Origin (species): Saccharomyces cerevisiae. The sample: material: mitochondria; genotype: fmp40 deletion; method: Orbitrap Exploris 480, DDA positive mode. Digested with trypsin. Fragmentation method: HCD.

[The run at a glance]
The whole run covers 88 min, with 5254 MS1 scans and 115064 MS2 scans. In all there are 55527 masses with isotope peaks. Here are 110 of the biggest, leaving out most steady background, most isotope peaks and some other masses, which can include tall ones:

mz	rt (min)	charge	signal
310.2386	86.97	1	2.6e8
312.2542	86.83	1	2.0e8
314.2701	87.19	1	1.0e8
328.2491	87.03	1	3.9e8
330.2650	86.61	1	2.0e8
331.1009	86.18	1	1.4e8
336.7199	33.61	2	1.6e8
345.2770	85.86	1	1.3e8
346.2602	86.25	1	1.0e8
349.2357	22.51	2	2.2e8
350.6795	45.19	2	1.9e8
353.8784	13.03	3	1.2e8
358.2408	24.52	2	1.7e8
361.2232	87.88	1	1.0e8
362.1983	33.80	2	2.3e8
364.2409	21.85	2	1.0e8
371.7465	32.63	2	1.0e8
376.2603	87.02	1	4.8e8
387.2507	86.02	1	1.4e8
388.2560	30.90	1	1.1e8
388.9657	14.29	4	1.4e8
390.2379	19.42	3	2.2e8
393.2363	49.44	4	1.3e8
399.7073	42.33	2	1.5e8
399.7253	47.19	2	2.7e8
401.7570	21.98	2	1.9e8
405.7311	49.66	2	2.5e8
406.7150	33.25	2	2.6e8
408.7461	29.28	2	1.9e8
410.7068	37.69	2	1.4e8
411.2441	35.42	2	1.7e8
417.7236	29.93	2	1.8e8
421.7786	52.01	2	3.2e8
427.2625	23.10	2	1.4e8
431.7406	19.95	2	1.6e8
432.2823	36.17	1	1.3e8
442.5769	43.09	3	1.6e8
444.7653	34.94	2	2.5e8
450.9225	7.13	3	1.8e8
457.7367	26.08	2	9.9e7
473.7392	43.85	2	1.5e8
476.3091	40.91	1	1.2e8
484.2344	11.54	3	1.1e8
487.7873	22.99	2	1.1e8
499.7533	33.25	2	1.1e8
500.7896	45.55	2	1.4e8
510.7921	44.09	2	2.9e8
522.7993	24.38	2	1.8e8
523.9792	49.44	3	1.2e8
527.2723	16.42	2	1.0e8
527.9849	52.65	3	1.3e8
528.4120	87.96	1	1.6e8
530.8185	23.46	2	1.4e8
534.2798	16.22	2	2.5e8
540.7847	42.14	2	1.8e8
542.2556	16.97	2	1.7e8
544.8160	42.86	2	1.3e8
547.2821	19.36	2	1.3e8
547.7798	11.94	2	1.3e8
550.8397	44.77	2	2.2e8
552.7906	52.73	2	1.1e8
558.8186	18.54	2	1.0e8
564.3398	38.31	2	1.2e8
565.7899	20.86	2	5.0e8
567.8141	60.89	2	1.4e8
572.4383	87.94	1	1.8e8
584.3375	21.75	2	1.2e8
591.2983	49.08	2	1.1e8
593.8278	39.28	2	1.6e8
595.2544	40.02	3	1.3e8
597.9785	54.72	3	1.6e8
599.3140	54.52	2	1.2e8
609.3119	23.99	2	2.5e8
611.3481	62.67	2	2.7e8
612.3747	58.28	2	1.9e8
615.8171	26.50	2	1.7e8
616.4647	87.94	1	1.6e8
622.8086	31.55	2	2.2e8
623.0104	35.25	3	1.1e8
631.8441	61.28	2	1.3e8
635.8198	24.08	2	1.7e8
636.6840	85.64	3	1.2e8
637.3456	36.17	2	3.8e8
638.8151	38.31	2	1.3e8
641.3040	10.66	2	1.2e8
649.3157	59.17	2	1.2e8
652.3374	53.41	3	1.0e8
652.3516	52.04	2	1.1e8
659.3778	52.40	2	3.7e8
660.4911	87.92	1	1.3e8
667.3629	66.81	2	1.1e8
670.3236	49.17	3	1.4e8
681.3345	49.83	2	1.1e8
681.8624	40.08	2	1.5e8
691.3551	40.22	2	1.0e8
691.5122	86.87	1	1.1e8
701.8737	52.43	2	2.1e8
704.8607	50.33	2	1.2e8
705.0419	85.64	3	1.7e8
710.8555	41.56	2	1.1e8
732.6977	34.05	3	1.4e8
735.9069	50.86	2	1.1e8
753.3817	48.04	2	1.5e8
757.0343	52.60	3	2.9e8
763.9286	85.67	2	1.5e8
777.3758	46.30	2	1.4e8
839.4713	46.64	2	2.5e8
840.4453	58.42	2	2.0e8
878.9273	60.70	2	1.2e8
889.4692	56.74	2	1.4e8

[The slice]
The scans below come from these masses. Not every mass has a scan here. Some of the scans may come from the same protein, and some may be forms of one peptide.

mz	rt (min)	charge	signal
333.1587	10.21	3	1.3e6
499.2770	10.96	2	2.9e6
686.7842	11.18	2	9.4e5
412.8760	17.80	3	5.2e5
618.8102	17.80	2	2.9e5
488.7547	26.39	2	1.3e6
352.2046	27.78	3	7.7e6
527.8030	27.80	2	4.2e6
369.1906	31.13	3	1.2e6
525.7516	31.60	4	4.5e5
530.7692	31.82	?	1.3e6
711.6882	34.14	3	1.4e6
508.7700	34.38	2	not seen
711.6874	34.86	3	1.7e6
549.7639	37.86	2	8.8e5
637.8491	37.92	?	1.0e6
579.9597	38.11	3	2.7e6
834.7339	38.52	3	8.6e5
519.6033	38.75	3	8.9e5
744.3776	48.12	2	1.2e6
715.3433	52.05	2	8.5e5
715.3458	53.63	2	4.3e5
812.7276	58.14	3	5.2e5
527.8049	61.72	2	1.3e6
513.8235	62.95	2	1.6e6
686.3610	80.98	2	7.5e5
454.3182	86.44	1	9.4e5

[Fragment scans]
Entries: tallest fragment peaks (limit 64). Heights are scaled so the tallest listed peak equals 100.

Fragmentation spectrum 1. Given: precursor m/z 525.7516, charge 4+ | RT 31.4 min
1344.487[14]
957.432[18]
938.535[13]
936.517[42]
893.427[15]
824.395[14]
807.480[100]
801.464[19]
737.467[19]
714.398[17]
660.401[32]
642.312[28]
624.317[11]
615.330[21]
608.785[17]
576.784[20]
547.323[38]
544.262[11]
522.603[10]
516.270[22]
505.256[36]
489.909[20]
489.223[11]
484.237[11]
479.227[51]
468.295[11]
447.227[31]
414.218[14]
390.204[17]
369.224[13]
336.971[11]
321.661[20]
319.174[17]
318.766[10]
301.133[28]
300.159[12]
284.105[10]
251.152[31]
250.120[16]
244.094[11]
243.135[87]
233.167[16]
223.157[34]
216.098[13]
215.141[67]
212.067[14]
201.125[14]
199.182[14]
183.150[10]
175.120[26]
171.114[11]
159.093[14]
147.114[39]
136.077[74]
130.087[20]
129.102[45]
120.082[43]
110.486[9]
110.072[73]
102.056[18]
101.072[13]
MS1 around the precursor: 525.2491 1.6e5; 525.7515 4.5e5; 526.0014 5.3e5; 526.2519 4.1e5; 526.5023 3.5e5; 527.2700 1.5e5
Ranking:
- NNEIYHISATPAM[Oxidation]HWSGR [90%]
Source protein: N-acyl-phosphatidylethanolamine-hydrolyzing phospholipase D, mitochondrial (FMP30, Q02883)
Ion assignments:
- y1, 175.120
- y3, 319.174
- y4, 505.256
- y5, 642.312
- y5^2+, 321.661
- y8, 957.432
- y8^2+, 479.227
- y11^2+, 608.785
- y8-64^2+, 447.227
- y11-64^2+, 576.784
- b2-17, 212.067
- internal IYH, 414.218
- E immonium, 102.056
- H immonium, 110.072
- Y immonium, 136.077
- W immonium, 159.093

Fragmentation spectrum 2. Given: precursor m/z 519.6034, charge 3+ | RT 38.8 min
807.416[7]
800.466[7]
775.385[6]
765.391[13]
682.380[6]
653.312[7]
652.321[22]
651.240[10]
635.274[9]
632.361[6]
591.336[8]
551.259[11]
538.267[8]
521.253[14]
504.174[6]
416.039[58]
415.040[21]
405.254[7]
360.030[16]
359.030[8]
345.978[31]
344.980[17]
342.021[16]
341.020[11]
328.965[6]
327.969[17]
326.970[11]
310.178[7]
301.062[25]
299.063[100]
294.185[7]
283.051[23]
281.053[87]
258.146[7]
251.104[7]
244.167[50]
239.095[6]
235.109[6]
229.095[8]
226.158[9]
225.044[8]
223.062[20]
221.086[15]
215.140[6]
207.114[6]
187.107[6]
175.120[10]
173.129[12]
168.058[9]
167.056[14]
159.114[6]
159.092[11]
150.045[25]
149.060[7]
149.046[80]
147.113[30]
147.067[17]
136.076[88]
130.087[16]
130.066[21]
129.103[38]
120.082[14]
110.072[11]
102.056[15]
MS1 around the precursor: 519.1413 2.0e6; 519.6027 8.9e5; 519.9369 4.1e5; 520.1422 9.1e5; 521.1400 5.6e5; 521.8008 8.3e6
Ranking:
- KYLWSNINNNYK [99%]
Source protein: Small ribosomal subunit protein uS3m (VAR1, P02381)
Ion assignments:
- y1, 147.113
- y2, 310.178
- y4, 538.267
- y5, 652.321
- y6, 765.391
- b3, 405.254
- b4, 591.336
- y1-18, 129.103
- y1-17, 130.087
- y5-17, 635.274
- b6-17, 775.385
- Y immonium, 136.076
- W immonium, 159.092

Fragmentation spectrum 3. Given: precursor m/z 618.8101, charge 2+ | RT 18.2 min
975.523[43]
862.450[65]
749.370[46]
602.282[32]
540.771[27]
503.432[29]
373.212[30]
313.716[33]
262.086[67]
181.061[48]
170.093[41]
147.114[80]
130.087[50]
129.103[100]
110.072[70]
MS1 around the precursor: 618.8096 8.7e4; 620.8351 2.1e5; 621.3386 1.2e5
Ranking:
- NM[Oxidation]LLDMNNKK [90%]
Source protein: Small ribosomal subunit protein uS3m (VAR1, P02381)
Ion assignments:
- y1, 147.114
- y6, 749.370
- y7, 862.450
- y8, 975.523
- b2, 262.086
- y1-18, 129.103
- y1-17, 130.087

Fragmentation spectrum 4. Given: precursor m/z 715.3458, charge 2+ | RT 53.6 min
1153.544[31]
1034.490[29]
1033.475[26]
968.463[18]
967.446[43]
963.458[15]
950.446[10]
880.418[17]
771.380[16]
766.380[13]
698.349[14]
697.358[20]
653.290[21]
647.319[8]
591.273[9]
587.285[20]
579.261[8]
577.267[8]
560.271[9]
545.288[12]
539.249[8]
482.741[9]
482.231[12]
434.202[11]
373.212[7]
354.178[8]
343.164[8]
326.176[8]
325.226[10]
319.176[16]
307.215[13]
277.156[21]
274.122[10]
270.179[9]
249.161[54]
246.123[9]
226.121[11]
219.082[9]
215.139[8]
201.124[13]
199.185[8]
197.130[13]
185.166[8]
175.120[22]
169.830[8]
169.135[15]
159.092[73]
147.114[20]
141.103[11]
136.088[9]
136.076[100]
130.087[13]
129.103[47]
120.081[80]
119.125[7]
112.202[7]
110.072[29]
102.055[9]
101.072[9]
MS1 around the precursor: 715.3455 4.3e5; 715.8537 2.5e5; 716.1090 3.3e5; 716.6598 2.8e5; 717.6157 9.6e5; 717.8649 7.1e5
Ranking:
- YLWSNINN[Deamidated]NYK [60%]
- YLWSNINNN[Deamidated]YK [35%]
Source protein: Small ribosomal subunit protein uS3m (VAR1, P02381)
Ion assignments, assuming the first:
- y1, 147.114
- y4, 539.249
- y5, 653.290
- y6, 766.380
- y7, 880.418
- y8, 967.446
- y9, 1153.544
- y9^2+, 577.267
- b2, 277.156
- y1-18, 129.103
- y1-17, 130.087
- a2, 249.161
- internal INN[Deamidated], 343.164
- Y immonium, 136.076
- W immonium, 159.092

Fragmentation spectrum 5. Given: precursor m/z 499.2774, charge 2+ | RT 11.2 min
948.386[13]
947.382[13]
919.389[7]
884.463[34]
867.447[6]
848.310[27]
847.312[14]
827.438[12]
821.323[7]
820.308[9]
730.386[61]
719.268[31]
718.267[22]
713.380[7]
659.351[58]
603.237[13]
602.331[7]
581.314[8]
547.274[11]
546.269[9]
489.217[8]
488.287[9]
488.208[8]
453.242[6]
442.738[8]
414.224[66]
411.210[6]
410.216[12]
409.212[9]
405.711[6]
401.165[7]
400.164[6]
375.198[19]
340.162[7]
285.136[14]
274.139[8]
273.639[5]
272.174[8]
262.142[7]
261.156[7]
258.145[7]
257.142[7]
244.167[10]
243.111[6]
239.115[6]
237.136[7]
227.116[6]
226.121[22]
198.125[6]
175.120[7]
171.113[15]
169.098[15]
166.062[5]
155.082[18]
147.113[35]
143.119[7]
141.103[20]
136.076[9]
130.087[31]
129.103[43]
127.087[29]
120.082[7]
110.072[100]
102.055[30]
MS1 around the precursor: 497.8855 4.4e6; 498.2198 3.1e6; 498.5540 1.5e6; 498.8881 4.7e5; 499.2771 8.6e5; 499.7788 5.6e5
Ranking:
- IGPAGNINNK [99%]
Source protein: Small ribosomal subunit protein uS3m (VAR1, P02381)
Ion assignments:
- y1, 147.113
- y2, 261.156
- y3, 375.198
- y4, 488.287
- y5, 602.331
- y6, 659.351
- y7, 730.386
- y8, 827.438
- y8^2+, 414.224
- y9, 884.463
- y9^2+, 442.738
- b2, 171.113
- y1-18, 129.103
- y1-17, 130.087
- y8-17^2+, 405.711
- y9-17, 867.447
- a2, 143.119
- internal GPA, 226.121
- internal AGN, 243.111
- internal PAGN, 340.162
Likely interfering peptide: SREDDDEVHFDK/3 at m/z 497.88, with y2 262.142, y3 409.212, b4 488.208, y4 546.269, b5 603.237, b6 718.267, b7 847.312

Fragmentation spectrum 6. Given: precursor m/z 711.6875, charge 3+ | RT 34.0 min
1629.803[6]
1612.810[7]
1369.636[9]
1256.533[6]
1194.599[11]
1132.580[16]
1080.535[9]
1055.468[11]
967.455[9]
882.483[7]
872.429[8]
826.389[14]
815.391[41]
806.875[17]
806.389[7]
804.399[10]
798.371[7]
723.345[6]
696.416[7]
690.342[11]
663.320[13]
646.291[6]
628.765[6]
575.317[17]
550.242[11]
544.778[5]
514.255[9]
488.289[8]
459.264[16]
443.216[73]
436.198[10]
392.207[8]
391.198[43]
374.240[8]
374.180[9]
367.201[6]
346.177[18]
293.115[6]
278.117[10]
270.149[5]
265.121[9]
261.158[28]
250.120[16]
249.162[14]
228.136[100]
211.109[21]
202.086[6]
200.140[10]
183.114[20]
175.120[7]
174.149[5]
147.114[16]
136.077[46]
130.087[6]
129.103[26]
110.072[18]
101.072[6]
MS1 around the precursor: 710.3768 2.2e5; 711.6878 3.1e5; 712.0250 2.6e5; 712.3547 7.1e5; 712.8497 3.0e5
Ranking:
- LNYIPSNHNLYNN[Deamidated]SNINK [90%]
- LNYIPSNHNLYN[Deamidated]NSNINK [5%]
Source protein: Small ribosomal subunit protein uS3m (VAR1, P02381)
Ion assignments, assuming the first:
- y1, 147.114
- y2, 261.158
- y3, 374.240
- y4, 488.289
- y5, 575.317
- y6, 690.342
- y7, 804.399
- y8, 967.455
- y9, 1080.535
- y10, 1194.599
- y12^2+, 723.345
- y14^2+, 815.391
- b2, 228.136
- b3, 391.198
- y1-18, 129.103
- y1-17, 130.087
- y14-18^2+, 806.389
- y14-17^2+, 806.875
- b2-17, 211.109
- b3-17, 374.180
- a2, 200.140
- internal NY-28, 250.120
- internal NY, 278.117
- internal PSNH, 436.198
- internal PSNHN, 550.242
- H immonium, 110.072
- Y immonium, 136.077

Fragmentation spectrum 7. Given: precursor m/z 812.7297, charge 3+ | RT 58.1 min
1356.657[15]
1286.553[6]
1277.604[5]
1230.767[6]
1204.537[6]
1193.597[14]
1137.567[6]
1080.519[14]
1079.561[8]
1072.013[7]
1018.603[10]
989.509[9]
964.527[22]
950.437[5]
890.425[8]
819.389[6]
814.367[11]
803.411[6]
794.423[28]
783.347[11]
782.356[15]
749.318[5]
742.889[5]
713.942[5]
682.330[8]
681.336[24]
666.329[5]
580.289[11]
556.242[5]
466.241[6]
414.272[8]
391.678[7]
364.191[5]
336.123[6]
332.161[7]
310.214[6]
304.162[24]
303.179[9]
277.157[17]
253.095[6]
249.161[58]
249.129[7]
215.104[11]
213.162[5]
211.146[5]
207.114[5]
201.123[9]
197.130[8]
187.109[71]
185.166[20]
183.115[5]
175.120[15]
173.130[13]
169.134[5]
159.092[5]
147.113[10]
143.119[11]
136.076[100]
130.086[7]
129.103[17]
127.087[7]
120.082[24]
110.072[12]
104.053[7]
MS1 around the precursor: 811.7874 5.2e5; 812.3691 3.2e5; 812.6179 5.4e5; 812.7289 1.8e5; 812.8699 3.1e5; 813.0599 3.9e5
Ranking:
- YISLNDMDKYNN[Deamidated]GILTNYQR [98%]
Source protein: Small ribosomal subunit protein uS3m (VAR1, P02381)
Ion assignments:
- y1, 175.120
- y2, 303.179
- y3, 466.241
- y4, 580.289
- y5, 681.336
- y6, 794.423
- y8, 964.527
- y9, 1079.561
- y10, 1193.597
- y11, 1356.657
- y12^2+, 742.889
- b2, 277.157
- b3, 364.191
- b9, 1080.519
- y5-18^2+, 332.161
- y18-17^2+, 1072.013
- b7-18, 819.389
- a2, 249.161
- internal IS-28, 173.130
- internal IS-18, 183.115
- internal IS, 201.123
- M immonium, 104.053
- Y immonium, 136.076

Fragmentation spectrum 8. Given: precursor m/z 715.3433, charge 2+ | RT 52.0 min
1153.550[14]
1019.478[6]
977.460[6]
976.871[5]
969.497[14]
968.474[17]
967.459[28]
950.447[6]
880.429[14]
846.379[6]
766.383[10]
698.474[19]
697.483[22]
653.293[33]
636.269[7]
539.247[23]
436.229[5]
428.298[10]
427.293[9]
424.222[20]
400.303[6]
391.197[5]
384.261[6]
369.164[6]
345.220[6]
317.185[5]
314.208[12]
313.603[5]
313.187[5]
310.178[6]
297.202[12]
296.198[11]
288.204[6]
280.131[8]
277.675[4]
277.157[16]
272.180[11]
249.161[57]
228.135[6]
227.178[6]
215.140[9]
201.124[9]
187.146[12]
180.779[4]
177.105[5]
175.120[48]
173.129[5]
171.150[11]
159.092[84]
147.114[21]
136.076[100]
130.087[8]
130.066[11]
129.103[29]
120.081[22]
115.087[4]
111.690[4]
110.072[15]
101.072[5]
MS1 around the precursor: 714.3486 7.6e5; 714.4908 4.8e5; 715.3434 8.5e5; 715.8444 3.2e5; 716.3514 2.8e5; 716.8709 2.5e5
Ranking:
- YLWSNINN[Deamidated]NYK [90%]
- YLWSNINNN[Deamidated]YK [5%]
Source protein: Small ribosomal subunit protein uS3m (VAR1, P02381)
Ion assignments, assuming the first:
- y1, 147.114
- y2, 310.178
- y3, 424.222
- y4, 539.247
- y5, 653.293
- y6, 766.383
- y7, 880.429
- y8, 967.459
- y9, 1153.550
- b2, 277.157
- y1-18, 129.103
- y1-17, 130.087
- y5-17, 636.269
- a2, 249.161
- internal NI, 228.135
- Y immonium, 136.076
- W immonium, 159.092

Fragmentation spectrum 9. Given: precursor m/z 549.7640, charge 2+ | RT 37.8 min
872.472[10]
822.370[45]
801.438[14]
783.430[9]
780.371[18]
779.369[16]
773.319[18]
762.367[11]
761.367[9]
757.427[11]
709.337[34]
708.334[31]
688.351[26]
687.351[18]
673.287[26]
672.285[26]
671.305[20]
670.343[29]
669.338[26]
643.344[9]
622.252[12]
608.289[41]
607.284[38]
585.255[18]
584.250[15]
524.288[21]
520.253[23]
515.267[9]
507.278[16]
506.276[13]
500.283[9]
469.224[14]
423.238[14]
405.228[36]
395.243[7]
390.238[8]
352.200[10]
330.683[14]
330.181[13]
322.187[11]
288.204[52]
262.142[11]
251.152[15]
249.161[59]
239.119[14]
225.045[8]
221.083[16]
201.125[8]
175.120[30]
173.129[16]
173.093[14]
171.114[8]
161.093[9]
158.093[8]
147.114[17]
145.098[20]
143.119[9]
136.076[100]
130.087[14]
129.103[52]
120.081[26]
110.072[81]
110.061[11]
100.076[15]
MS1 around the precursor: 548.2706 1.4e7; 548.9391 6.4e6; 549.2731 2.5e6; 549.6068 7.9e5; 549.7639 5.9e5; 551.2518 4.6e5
Ranking:
- YISLNDMDK [98%]
Source protein: Small ribosomal subunit protein uS3m (VAR1, P02381)
Ion assignments:
- y1, 147.114
- y2, 262.142
- y5, 622.252
- y7, 822.370
- y1-18, 129.103
- y1-17, 130.087
- a2, 249.161
- Y immonium, 136.076
Likely interfering peptide: ATIHTYLATSDM[Oxidation]FR/3 at m/z 548.27, with b2 173.093, y1 175.120, y2 322.187, b4 423.238, y3 469.224, y4 584.250, b6 687.351

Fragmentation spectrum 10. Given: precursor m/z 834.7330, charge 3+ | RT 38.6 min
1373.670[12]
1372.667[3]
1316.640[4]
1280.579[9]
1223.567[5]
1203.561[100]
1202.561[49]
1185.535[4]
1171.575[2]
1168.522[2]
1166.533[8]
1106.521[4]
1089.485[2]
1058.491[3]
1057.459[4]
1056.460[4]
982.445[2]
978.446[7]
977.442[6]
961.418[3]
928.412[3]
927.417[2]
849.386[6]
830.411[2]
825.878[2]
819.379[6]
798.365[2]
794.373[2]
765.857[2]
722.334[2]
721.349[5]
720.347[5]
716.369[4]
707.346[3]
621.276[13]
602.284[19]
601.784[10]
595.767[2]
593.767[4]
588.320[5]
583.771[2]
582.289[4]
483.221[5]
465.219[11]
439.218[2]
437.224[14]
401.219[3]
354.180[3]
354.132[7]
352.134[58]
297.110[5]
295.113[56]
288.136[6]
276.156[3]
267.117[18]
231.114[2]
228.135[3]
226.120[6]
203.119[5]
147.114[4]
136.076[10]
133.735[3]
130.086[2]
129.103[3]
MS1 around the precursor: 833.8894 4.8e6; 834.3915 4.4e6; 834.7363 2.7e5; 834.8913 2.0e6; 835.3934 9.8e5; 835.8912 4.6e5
Ranking:
- LNDHNISM[Oxidation]NYINNINNINNNK [90%]
Source protein: Small ribosomal subunit protein uS3m (VAR1, P02381)
Ion assignments:
- y1, 147.114
- y6, 716.369
- y7, 830.411
- y10, 1171.575
- b2, 228.135
- b6, 707.346
- b6^2+, 354.180
- b7, 794.373
- y1-18, 129.103
- y1-17, 130.086
- Y immonium, 136.076
Likely interfering peptide: M[Oxidation]FGLPQQEVSEEEK/2 at m/z 833.89, with y2 276.156, b2 295.113, b3 352.134, b4 465.219, y5 621.276, y7 849.386, y8 977.442, y10 1202.561, y12 1372.667

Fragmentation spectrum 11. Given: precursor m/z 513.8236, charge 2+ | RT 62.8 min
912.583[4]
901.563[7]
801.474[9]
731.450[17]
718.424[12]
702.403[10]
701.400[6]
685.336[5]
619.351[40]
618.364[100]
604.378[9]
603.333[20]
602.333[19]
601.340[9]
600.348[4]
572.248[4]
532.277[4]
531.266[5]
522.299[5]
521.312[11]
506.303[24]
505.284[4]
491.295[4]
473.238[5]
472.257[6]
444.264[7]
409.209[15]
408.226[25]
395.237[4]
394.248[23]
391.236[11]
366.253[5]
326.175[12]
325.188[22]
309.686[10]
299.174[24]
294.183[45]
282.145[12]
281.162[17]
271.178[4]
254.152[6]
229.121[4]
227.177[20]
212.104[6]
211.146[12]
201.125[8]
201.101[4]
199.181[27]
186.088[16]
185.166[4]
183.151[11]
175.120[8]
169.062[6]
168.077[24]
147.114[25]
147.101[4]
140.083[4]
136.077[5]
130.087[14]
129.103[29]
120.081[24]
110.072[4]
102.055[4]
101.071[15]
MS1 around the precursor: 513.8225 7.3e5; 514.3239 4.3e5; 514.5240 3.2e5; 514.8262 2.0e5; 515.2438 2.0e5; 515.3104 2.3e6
Ranking:
- LLVVPNPFK [99%]
Source protein: ATP synthase subunit K, mitochondrial (ATP19, P81451)
Ion assignments:
- y1, 147.114
- y2, 294.183
- y3, 391.236
- y4, 505.284
- y5, 602.333
- y6, 701.400
- b2, 227.177
- y1-18, 129.103
- y1-17, 130.087
- a2, 199.181
- internal VPNP, 408.226
- F immonium, 120.081

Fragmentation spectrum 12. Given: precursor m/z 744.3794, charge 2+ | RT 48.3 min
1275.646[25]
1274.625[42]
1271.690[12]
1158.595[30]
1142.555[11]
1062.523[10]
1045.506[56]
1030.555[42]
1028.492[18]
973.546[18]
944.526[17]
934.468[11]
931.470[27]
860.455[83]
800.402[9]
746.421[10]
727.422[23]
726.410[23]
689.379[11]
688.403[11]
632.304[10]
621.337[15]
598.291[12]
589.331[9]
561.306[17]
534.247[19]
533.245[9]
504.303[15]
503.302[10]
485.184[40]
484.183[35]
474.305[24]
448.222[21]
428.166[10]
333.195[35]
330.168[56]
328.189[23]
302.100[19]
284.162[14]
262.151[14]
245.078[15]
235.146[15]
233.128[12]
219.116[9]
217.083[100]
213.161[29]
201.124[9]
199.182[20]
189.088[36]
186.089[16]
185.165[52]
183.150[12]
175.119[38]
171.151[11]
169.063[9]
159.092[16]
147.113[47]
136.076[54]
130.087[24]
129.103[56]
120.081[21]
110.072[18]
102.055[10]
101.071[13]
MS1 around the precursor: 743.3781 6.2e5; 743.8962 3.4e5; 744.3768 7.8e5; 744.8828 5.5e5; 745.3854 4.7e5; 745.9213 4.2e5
Ranking:
- SELLNNQQLDWK [99%]
Source protein: Protein MRG3-like (YKL133C, P36066)
Ion assignments:
- y1, 147.113
- y2, 333.195
- y3, 448.222
- y4, 561.306
- y7, 931.470
- y8, 1045.506
- y9, 1158.595
- y10, 1271.690
- b2, 217.083
- b3, 330.168
- y1-18, 129.103
- y1-17, 130.087
- y6-17, 800.402
- y8-17, 1028.492
- a2, 189.088
- Q immonium, 101.071
- E immonium, 102.055
- W immonium, 159.092

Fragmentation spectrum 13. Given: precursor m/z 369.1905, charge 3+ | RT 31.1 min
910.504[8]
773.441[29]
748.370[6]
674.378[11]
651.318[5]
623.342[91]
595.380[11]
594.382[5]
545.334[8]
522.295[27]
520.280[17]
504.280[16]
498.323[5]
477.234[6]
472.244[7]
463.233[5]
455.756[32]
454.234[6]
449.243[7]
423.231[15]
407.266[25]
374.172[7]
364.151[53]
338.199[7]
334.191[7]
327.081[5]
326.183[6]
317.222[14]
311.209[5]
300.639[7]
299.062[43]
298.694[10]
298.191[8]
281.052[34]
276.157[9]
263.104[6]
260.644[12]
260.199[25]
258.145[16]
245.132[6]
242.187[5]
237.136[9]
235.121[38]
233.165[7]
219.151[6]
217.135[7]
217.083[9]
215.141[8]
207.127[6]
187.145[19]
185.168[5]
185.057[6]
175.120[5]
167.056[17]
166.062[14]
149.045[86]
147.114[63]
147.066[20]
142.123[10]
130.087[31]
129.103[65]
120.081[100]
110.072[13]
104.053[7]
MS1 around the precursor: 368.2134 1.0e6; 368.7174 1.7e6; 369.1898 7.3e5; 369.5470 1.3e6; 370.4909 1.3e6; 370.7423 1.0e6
Ranking:
- DDKLNPFEK [99%]
Source protein: Citrate/oxoglutarate carrier protein (YHM2, Q04013)
Ion assignments:
- y1, 147.114
- y2, 276.157
- y3, 423.231
- y4, 520.280
- y4^2+, 260.644
- b4, 472.244
- y1-18, 129.103
- y1-17, 130.087
- y2-18, 258.145
- b4-18, 454.234
- internal PFE, 374.172
- F immonium, 120.081

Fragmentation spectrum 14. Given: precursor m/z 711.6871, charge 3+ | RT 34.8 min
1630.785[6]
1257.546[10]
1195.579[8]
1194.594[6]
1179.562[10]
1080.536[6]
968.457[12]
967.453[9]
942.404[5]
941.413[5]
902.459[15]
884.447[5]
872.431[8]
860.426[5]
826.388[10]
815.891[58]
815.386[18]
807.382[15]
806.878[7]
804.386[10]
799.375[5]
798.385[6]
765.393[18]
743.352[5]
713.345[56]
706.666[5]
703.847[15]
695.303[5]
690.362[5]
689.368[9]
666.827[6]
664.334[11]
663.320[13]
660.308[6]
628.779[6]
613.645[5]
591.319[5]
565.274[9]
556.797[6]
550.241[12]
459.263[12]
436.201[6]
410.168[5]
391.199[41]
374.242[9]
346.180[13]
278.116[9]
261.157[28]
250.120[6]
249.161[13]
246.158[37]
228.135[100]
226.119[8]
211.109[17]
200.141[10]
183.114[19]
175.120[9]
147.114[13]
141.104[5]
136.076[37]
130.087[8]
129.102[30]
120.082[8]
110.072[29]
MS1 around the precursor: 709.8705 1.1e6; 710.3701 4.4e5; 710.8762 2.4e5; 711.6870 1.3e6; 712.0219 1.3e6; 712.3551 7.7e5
Same precursor as scan 6. A modification may sit on another residue here, which would move the fragments between the two sites. Recurring here: that scan's b3, y1, y2, y3, y7, y8, y9 and y14^2+.
Ranking:
- LNYIPSNHNLYN[Deamidated]NSNINK [85%]
- LNYIPSNHNLYNN[Deamidated]SNINK [10%]
- LNYIPSNHNLYNNSN[Deamidated]INK [5%]
Source protein: Small ribosomal subunit protein uS3m (VAR1, P02381)
Ion assignments, assuming the first:
- y1, 147.114
- y2, 261.157
- y3, 374.242
- y7, 804.386
- y8, 967.453
- y9, 1080.536
- y14^2+, 815.386
- b2, 228.135
- b3, 391.199
- y1-18, 129.102
- y1-17, 130.087
- y14-17^2+, 806.878
- b2-17, 211.109
- a2, 200.141
- internal PSNHN, 550.241
- internal PSNHNL, 663.320
- H immonium, 110.072
- Y immonium, 136.076

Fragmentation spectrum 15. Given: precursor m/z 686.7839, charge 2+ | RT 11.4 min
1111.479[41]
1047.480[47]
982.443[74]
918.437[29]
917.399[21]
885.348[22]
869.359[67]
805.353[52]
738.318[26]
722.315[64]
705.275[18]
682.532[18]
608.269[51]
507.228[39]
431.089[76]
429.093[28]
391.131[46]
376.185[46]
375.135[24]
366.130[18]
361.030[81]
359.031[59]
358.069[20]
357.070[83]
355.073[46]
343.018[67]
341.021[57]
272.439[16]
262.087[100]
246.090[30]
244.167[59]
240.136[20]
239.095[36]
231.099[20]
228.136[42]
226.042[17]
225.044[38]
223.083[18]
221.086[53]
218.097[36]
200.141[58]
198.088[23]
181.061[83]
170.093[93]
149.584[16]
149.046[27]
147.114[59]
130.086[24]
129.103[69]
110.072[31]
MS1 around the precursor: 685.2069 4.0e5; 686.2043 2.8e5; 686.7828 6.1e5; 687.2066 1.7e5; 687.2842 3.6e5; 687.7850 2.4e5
Ranking:
- NM[Oxidation]EIM[Oxidation]NTMNDK [95%]
Source protein: Small ribosomal subunit protein uS3m (VAR1, P02381)
Ion assignments:
- y1, 147.114
- y3, 376.185
- y4, 507.228
- y5, 608.269
- y6, 722.315
- y7, 869.359
- y8, 982.443
- y9, 1111.479
- b2, 262.087
- b3, 391.131
- y1-18, 129.103
- y1-17, 130.086
- y7-64, 805.353
- y8-64, 918.437
- y9-64, 1047.480
- b2-64, 198.088

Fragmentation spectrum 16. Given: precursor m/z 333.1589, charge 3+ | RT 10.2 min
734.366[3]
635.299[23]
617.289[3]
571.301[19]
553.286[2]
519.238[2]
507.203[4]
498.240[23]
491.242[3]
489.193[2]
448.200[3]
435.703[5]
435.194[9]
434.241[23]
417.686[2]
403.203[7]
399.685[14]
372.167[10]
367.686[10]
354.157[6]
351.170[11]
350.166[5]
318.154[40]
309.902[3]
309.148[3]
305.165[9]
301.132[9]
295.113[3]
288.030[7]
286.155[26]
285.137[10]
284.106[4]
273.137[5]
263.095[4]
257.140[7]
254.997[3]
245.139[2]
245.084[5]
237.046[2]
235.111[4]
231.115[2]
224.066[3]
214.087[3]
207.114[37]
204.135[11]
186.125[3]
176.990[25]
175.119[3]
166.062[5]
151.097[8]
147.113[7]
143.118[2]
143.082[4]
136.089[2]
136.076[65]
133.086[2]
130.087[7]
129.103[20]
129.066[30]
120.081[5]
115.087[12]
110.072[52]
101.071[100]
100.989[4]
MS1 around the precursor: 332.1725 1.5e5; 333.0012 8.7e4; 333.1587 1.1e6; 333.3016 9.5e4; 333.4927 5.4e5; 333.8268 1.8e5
Ranking:
- GAAYHFM[Oxidation]GK [99%]
Source protein: ATP synthase subunit K, mitochondrial (ATP19, P81451)
Ion assignments:
- y1, 147.113
- y2, 204.135
- y3, 351.170
- y4, 498.240
- y5, 635.299
- y5^2+, 318.154
- y6^2+, 399.685
- b2, 129.066
- y1-18, 129.103
- y1-17, 130.087
- y2-18, 186.125
- y4-64, 434.241
- y5-64, 571.301
- y5-64^2+, 286.155
- y6-64, 734.366
- y6-64^2+, 367.686
- a2, 101.071
- internal AA-28, 115.087
- internal AA, 143.082
- internal AY-28, 207.114
- internal AY, 235.111
- internal HF-28, 257.140
- internal YH-28, 273.137
- internal HF, 285.137
- internal FM[Oxidation], 295.113
- internal YH, 301.132
- internal AYH, 372.167
- internal YHF, 448.200
- internal HFM[Oxidation]G, 489.193
- internal AYHF, 519.238
- H immonium, 110.072
- F immonium, 120.081
- Y immonium, 136.076

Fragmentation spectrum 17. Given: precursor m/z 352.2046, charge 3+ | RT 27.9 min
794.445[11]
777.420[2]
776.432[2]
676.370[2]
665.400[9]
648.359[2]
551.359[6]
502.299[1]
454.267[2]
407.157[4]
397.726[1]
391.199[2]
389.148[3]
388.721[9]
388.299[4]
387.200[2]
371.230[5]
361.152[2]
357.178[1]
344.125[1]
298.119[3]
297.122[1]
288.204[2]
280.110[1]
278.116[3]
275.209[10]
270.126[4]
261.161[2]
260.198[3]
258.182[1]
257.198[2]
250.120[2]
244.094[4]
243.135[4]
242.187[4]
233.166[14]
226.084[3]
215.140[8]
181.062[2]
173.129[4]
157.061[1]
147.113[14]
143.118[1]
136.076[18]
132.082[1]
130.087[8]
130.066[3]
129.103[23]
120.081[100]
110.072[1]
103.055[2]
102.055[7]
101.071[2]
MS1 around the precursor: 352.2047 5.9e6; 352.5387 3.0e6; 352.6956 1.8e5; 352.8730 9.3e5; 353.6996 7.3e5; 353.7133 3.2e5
Ranking:
- FIENYLKK [99%]
Source protein: ATP synthase subunit K, mitochondrial (ATP19, P81451)
Ion assignments:
- y1, 147.113
- y2, 275.209
- y4, 551.359
- y5, 665.400
- y6, 794.445
- y6^2+, 397.726
- y7^2+, 454.267
- b2, 261.161
- y1-18, 129.103
- y1-17, 130.087
- y2-18, 257.198
- y2-17, 258.182
- y6-18, 776.432
- y6-17, 777.420
- y6-18^2+, 388.721
- a2, 233.166
- internal IE-28, 215.140
- internal EN-18, 226.084
- internal LK, 242.187
- internal IE, 243.135
- internal EN, 244.094
- internal NY-28, 250.120
- internal NY, 278.116
- internal IEN, 357.178
- internal ENY-18, 389.148
- internal NYL, 391.199
- internal ENY, 407.157
- E immonium, 102.055
- F immonium, 120.081
- Y immonium, 136.076

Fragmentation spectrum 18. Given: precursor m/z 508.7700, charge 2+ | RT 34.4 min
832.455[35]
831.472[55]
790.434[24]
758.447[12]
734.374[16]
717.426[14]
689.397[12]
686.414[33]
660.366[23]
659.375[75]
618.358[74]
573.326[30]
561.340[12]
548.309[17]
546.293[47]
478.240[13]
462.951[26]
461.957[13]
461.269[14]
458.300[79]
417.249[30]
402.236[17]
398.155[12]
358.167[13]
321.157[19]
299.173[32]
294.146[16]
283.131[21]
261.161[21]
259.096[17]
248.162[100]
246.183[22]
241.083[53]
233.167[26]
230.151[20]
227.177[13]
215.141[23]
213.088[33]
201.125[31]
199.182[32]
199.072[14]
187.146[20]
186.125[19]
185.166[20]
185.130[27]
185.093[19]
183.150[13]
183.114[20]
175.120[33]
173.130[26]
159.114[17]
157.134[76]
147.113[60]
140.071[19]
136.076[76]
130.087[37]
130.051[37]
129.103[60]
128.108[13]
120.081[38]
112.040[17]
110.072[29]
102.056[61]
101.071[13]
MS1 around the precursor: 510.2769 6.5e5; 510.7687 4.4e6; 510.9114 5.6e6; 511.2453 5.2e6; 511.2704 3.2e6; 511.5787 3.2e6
Ranking:
- [Acetyl]-SEVIEGNVK [99%]
Source protein: FK506-binding protein 1 (FPR1, P20081)
Ion assignments:
- y1, 147.113
- y2, 246.183
- y4, 417.249
- y5, 546.293
- y6, 659.375
- y7, 758.447
- b1, 130.051
- b2, 259.096
- b3, 358.167
- y1-18, 129.103
- y1-17, 130.087
- b2-18, 241.083
- a1, 102.056

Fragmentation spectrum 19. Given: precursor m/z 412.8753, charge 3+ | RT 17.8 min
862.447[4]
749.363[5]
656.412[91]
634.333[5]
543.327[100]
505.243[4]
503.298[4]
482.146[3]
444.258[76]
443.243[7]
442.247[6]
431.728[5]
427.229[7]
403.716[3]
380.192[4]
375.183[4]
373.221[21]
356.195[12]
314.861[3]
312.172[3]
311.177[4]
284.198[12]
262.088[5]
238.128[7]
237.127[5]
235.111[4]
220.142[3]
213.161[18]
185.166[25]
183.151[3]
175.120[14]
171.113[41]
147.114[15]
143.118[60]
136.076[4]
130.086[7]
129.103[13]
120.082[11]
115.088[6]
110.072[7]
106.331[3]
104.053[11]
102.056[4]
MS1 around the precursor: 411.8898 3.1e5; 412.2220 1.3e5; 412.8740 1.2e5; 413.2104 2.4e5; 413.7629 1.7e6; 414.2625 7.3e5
The same neutral mass as scan 3, at another charge and at about the same time. The peaks in common include scan 3's b2, y1, y6 and y7.
Ranking:
- NM[Oxidation]LLDMNNKK [90%]
Source protein: Small ribosomal subunit protein uS3m (VAR1, P02381)
Ion assignments:
- y1, 147.114
- y4, 503.298
- y5, 634.333
- y6, 749.363
- y6^2+, 375.183
- y7, 862.447
- y7^2+, 431.728
- b2, 262.088
- y1-18, 129.103
- y1-17, 130.086
- M immonium, 104.053
Likely interfering peptide: AVIVAPTR/2 at m/z 413.76, with b2 171.113, y1 175.120, b3 284.198, y3 373.221, y4 444.258, y5 543.327, y6 656.412

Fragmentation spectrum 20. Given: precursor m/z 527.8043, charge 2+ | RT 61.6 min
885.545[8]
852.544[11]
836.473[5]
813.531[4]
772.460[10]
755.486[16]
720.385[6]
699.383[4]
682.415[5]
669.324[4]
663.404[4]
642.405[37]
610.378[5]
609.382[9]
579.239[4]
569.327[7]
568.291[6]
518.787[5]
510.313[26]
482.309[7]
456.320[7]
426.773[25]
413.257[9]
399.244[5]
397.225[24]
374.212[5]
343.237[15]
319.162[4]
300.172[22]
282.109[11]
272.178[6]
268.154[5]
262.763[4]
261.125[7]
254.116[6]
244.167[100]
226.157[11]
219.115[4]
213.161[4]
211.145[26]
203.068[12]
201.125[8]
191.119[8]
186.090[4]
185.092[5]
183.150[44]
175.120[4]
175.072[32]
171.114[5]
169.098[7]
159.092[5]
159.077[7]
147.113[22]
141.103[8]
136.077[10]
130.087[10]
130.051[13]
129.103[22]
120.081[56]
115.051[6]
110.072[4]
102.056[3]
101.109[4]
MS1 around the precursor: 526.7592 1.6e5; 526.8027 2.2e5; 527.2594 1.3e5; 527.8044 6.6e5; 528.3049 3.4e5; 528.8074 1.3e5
Ranking:
- DSPLWIVPK [99%]
Source protein: N-acyl-phosphatidylethanolamine-hydrolyzing phospholipase D, mitochondrial (FMP30, Q02883)
Ion assignments:
- y1, 147.113
- y2, 244.167
- y3, 343.237
- y4, 456.320
- y5, 642.405
- y6, 755.486
- y7, 852.544
- y7^2+, 426.773
- b2, 203.068
- y1-18, 129.103
- y1-17, 130.087
- y2-18, 226.157
- b3-18, 282.109
- a2, 175.072
- internal PLW, 397.225
- internal WIV, 399.244
- internal LWI, 413.257
- internal PLWI, 510.313
- internal PLWIV, 609.382
- K immonium, 101.109
- W immonium, 159.092

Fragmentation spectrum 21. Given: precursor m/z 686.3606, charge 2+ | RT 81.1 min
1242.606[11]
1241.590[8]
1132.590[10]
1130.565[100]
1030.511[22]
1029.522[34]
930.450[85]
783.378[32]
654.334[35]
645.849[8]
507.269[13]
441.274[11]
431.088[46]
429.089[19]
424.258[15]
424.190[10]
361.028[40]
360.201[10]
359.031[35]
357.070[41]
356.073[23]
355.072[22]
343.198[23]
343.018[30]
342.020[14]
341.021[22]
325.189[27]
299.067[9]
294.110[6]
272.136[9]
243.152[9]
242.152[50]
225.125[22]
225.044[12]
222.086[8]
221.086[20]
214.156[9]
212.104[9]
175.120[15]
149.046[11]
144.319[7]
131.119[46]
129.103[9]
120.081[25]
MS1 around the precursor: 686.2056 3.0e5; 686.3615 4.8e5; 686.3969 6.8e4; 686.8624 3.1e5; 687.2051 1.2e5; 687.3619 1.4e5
Ranking:
- IQTVFEFFANR [99%]
Source protein: N-acyl-phosphatidylethanolamine-hydrolyzing phospholipase D, mitochondrial (FMP30, Q02883)
Ion assignments:
- y1, 175.120
- y3, 360.201
- y4, 507.269
- y5, 654.334
- y6, 783.378
- y7, 930.450
- y8, 1029.522
- y9, 1130.565
- b2, 242.152
- b3, 343.198
- y2-17, 272.136
- y10-17, 1241.590
- b2-17, 225.125
- b3-18, 325.189
- b4-18, 424.258
- a2, 214.156
- internal FEF, 424.190
- F immonium, 120.081

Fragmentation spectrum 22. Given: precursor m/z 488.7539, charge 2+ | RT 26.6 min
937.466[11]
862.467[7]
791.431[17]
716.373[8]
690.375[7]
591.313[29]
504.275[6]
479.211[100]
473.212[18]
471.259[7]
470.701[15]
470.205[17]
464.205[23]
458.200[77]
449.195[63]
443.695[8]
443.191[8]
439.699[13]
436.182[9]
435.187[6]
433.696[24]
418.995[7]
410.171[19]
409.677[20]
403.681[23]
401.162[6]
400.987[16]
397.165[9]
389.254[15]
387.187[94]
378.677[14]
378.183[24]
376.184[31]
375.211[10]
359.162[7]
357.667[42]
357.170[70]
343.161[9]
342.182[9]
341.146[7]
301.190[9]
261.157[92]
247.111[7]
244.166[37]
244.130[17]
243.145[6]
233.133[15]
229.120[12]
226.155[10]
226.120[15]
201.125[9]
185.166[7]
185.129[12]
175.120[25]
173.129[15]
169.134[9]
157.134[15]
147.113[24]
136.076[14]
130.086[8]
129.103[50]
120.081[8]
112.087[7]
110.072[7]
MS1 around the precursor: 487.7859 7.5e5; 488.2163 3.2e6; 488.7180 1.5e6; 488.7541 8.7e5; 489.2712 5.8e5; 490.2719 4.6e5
Ranking:
- M[Oxidation]LNNIMPK [85%]
- MLNNIM[Oxidation]PK [5%]
Source protein: Small ribosomal subunit protein uS3m (VAR1, P02381)
Ion assignments, assuming the first:
- y1, 147.113
- y2, 244.166
- y3, 375.211
- y6, 716.373
- y1-18, 129.103
- y1-17, 130.086
- y2-18, 226.155
- y4-17, 471.259
- a2, 233.133

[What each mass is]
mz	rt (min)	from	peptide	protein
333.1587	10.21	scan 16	GAAYHFM[Oxidation]GK	ATP19
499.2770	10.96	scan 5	IGPAGNINNK	VAR1
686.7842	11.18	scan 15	NM[Oxidation]EIM[Oxidation]NTMNDK	VAR1
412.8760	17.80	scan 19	NM[Oxidation]LLDMNNKK	VAR1
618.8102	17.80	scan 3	NM[Oxidation]LLDMNNKK	VAR1
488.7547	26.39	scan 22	M[Oxidation]LNNIMPK (site uncertain)	VAR1
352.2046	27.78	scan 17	FIENYLKK	ATP19
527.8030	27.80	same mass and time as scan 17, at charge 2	FIENYLKK	ATP19
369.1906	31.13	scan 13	DDKLNPFEK	YHM2
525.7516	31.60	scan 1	NNEIYHISATPAM[Oxidation]HWSGR	FMP30
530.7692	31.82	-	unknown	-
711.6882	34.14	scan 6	LNYIPSNHNLYNN[Deamidated]SNINK (site uncertain)	VAR1
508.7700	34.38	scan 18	[Acetyl]-SEVIEGNVK	FPR1
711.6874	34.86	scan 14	LNYIPSNHNLYN[Deamidated]NSNINK (site uncertain)	VAR1
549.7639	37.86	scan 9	YISLNDMDK	VAR1
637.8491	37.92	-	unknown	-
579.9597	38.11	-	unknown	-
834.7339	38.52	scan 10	LNDHNISM[Oxidation]NYINNINNINNNK	VAR1
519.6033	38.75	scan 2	KYLWSNINNNYK	VAR1
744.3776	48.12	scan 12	SELLNNQQLDWK	YKL133C
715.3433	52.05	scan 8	YLWSNINN[Deamidated]NYK (site uncertain)	VAR1
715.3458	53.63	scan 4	YLWSNINN[Deamidated]NYK (site uncertain)	VAR1
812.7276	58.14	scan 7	YISLNDMDKYNN[Deamidated]GILTNYQR	VAR1
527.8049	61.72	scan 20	DSPLWIVPK	FMP30
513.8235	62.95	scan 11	LLVVPNPFK	ATP19
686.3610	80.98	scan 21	IQTVFEFFANR	FMP30
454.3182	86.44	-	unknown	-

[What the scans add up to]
- Scans 1, 20 and 21: 3 peptides of N-acyl-phosphatidylethanolamine-hydrolyzing phospholipase D, mitochondrial (FMP30, Q02883). These scans cover residues 125-135, 283-291 and 319-336 of its 468 residues.
- Scans 2, 3, 4, 5, 6, 7, 8, 9, 10, 14, 15, 19 and 22: 10 peptides of Small ribosomal subunit protein uS3m (VAR1, P02381). These scans cover residues 40-49, 74-83, 103-113, 223-271 and 356-385 of its 398 residues.
- Scans 11, 16 and 17: 3 peptides of ATP synthase subunit K, mitochondrial (ATP19, P81451). These scans cover residues 2-10, 27-35 and 54-61 of its 68 residues.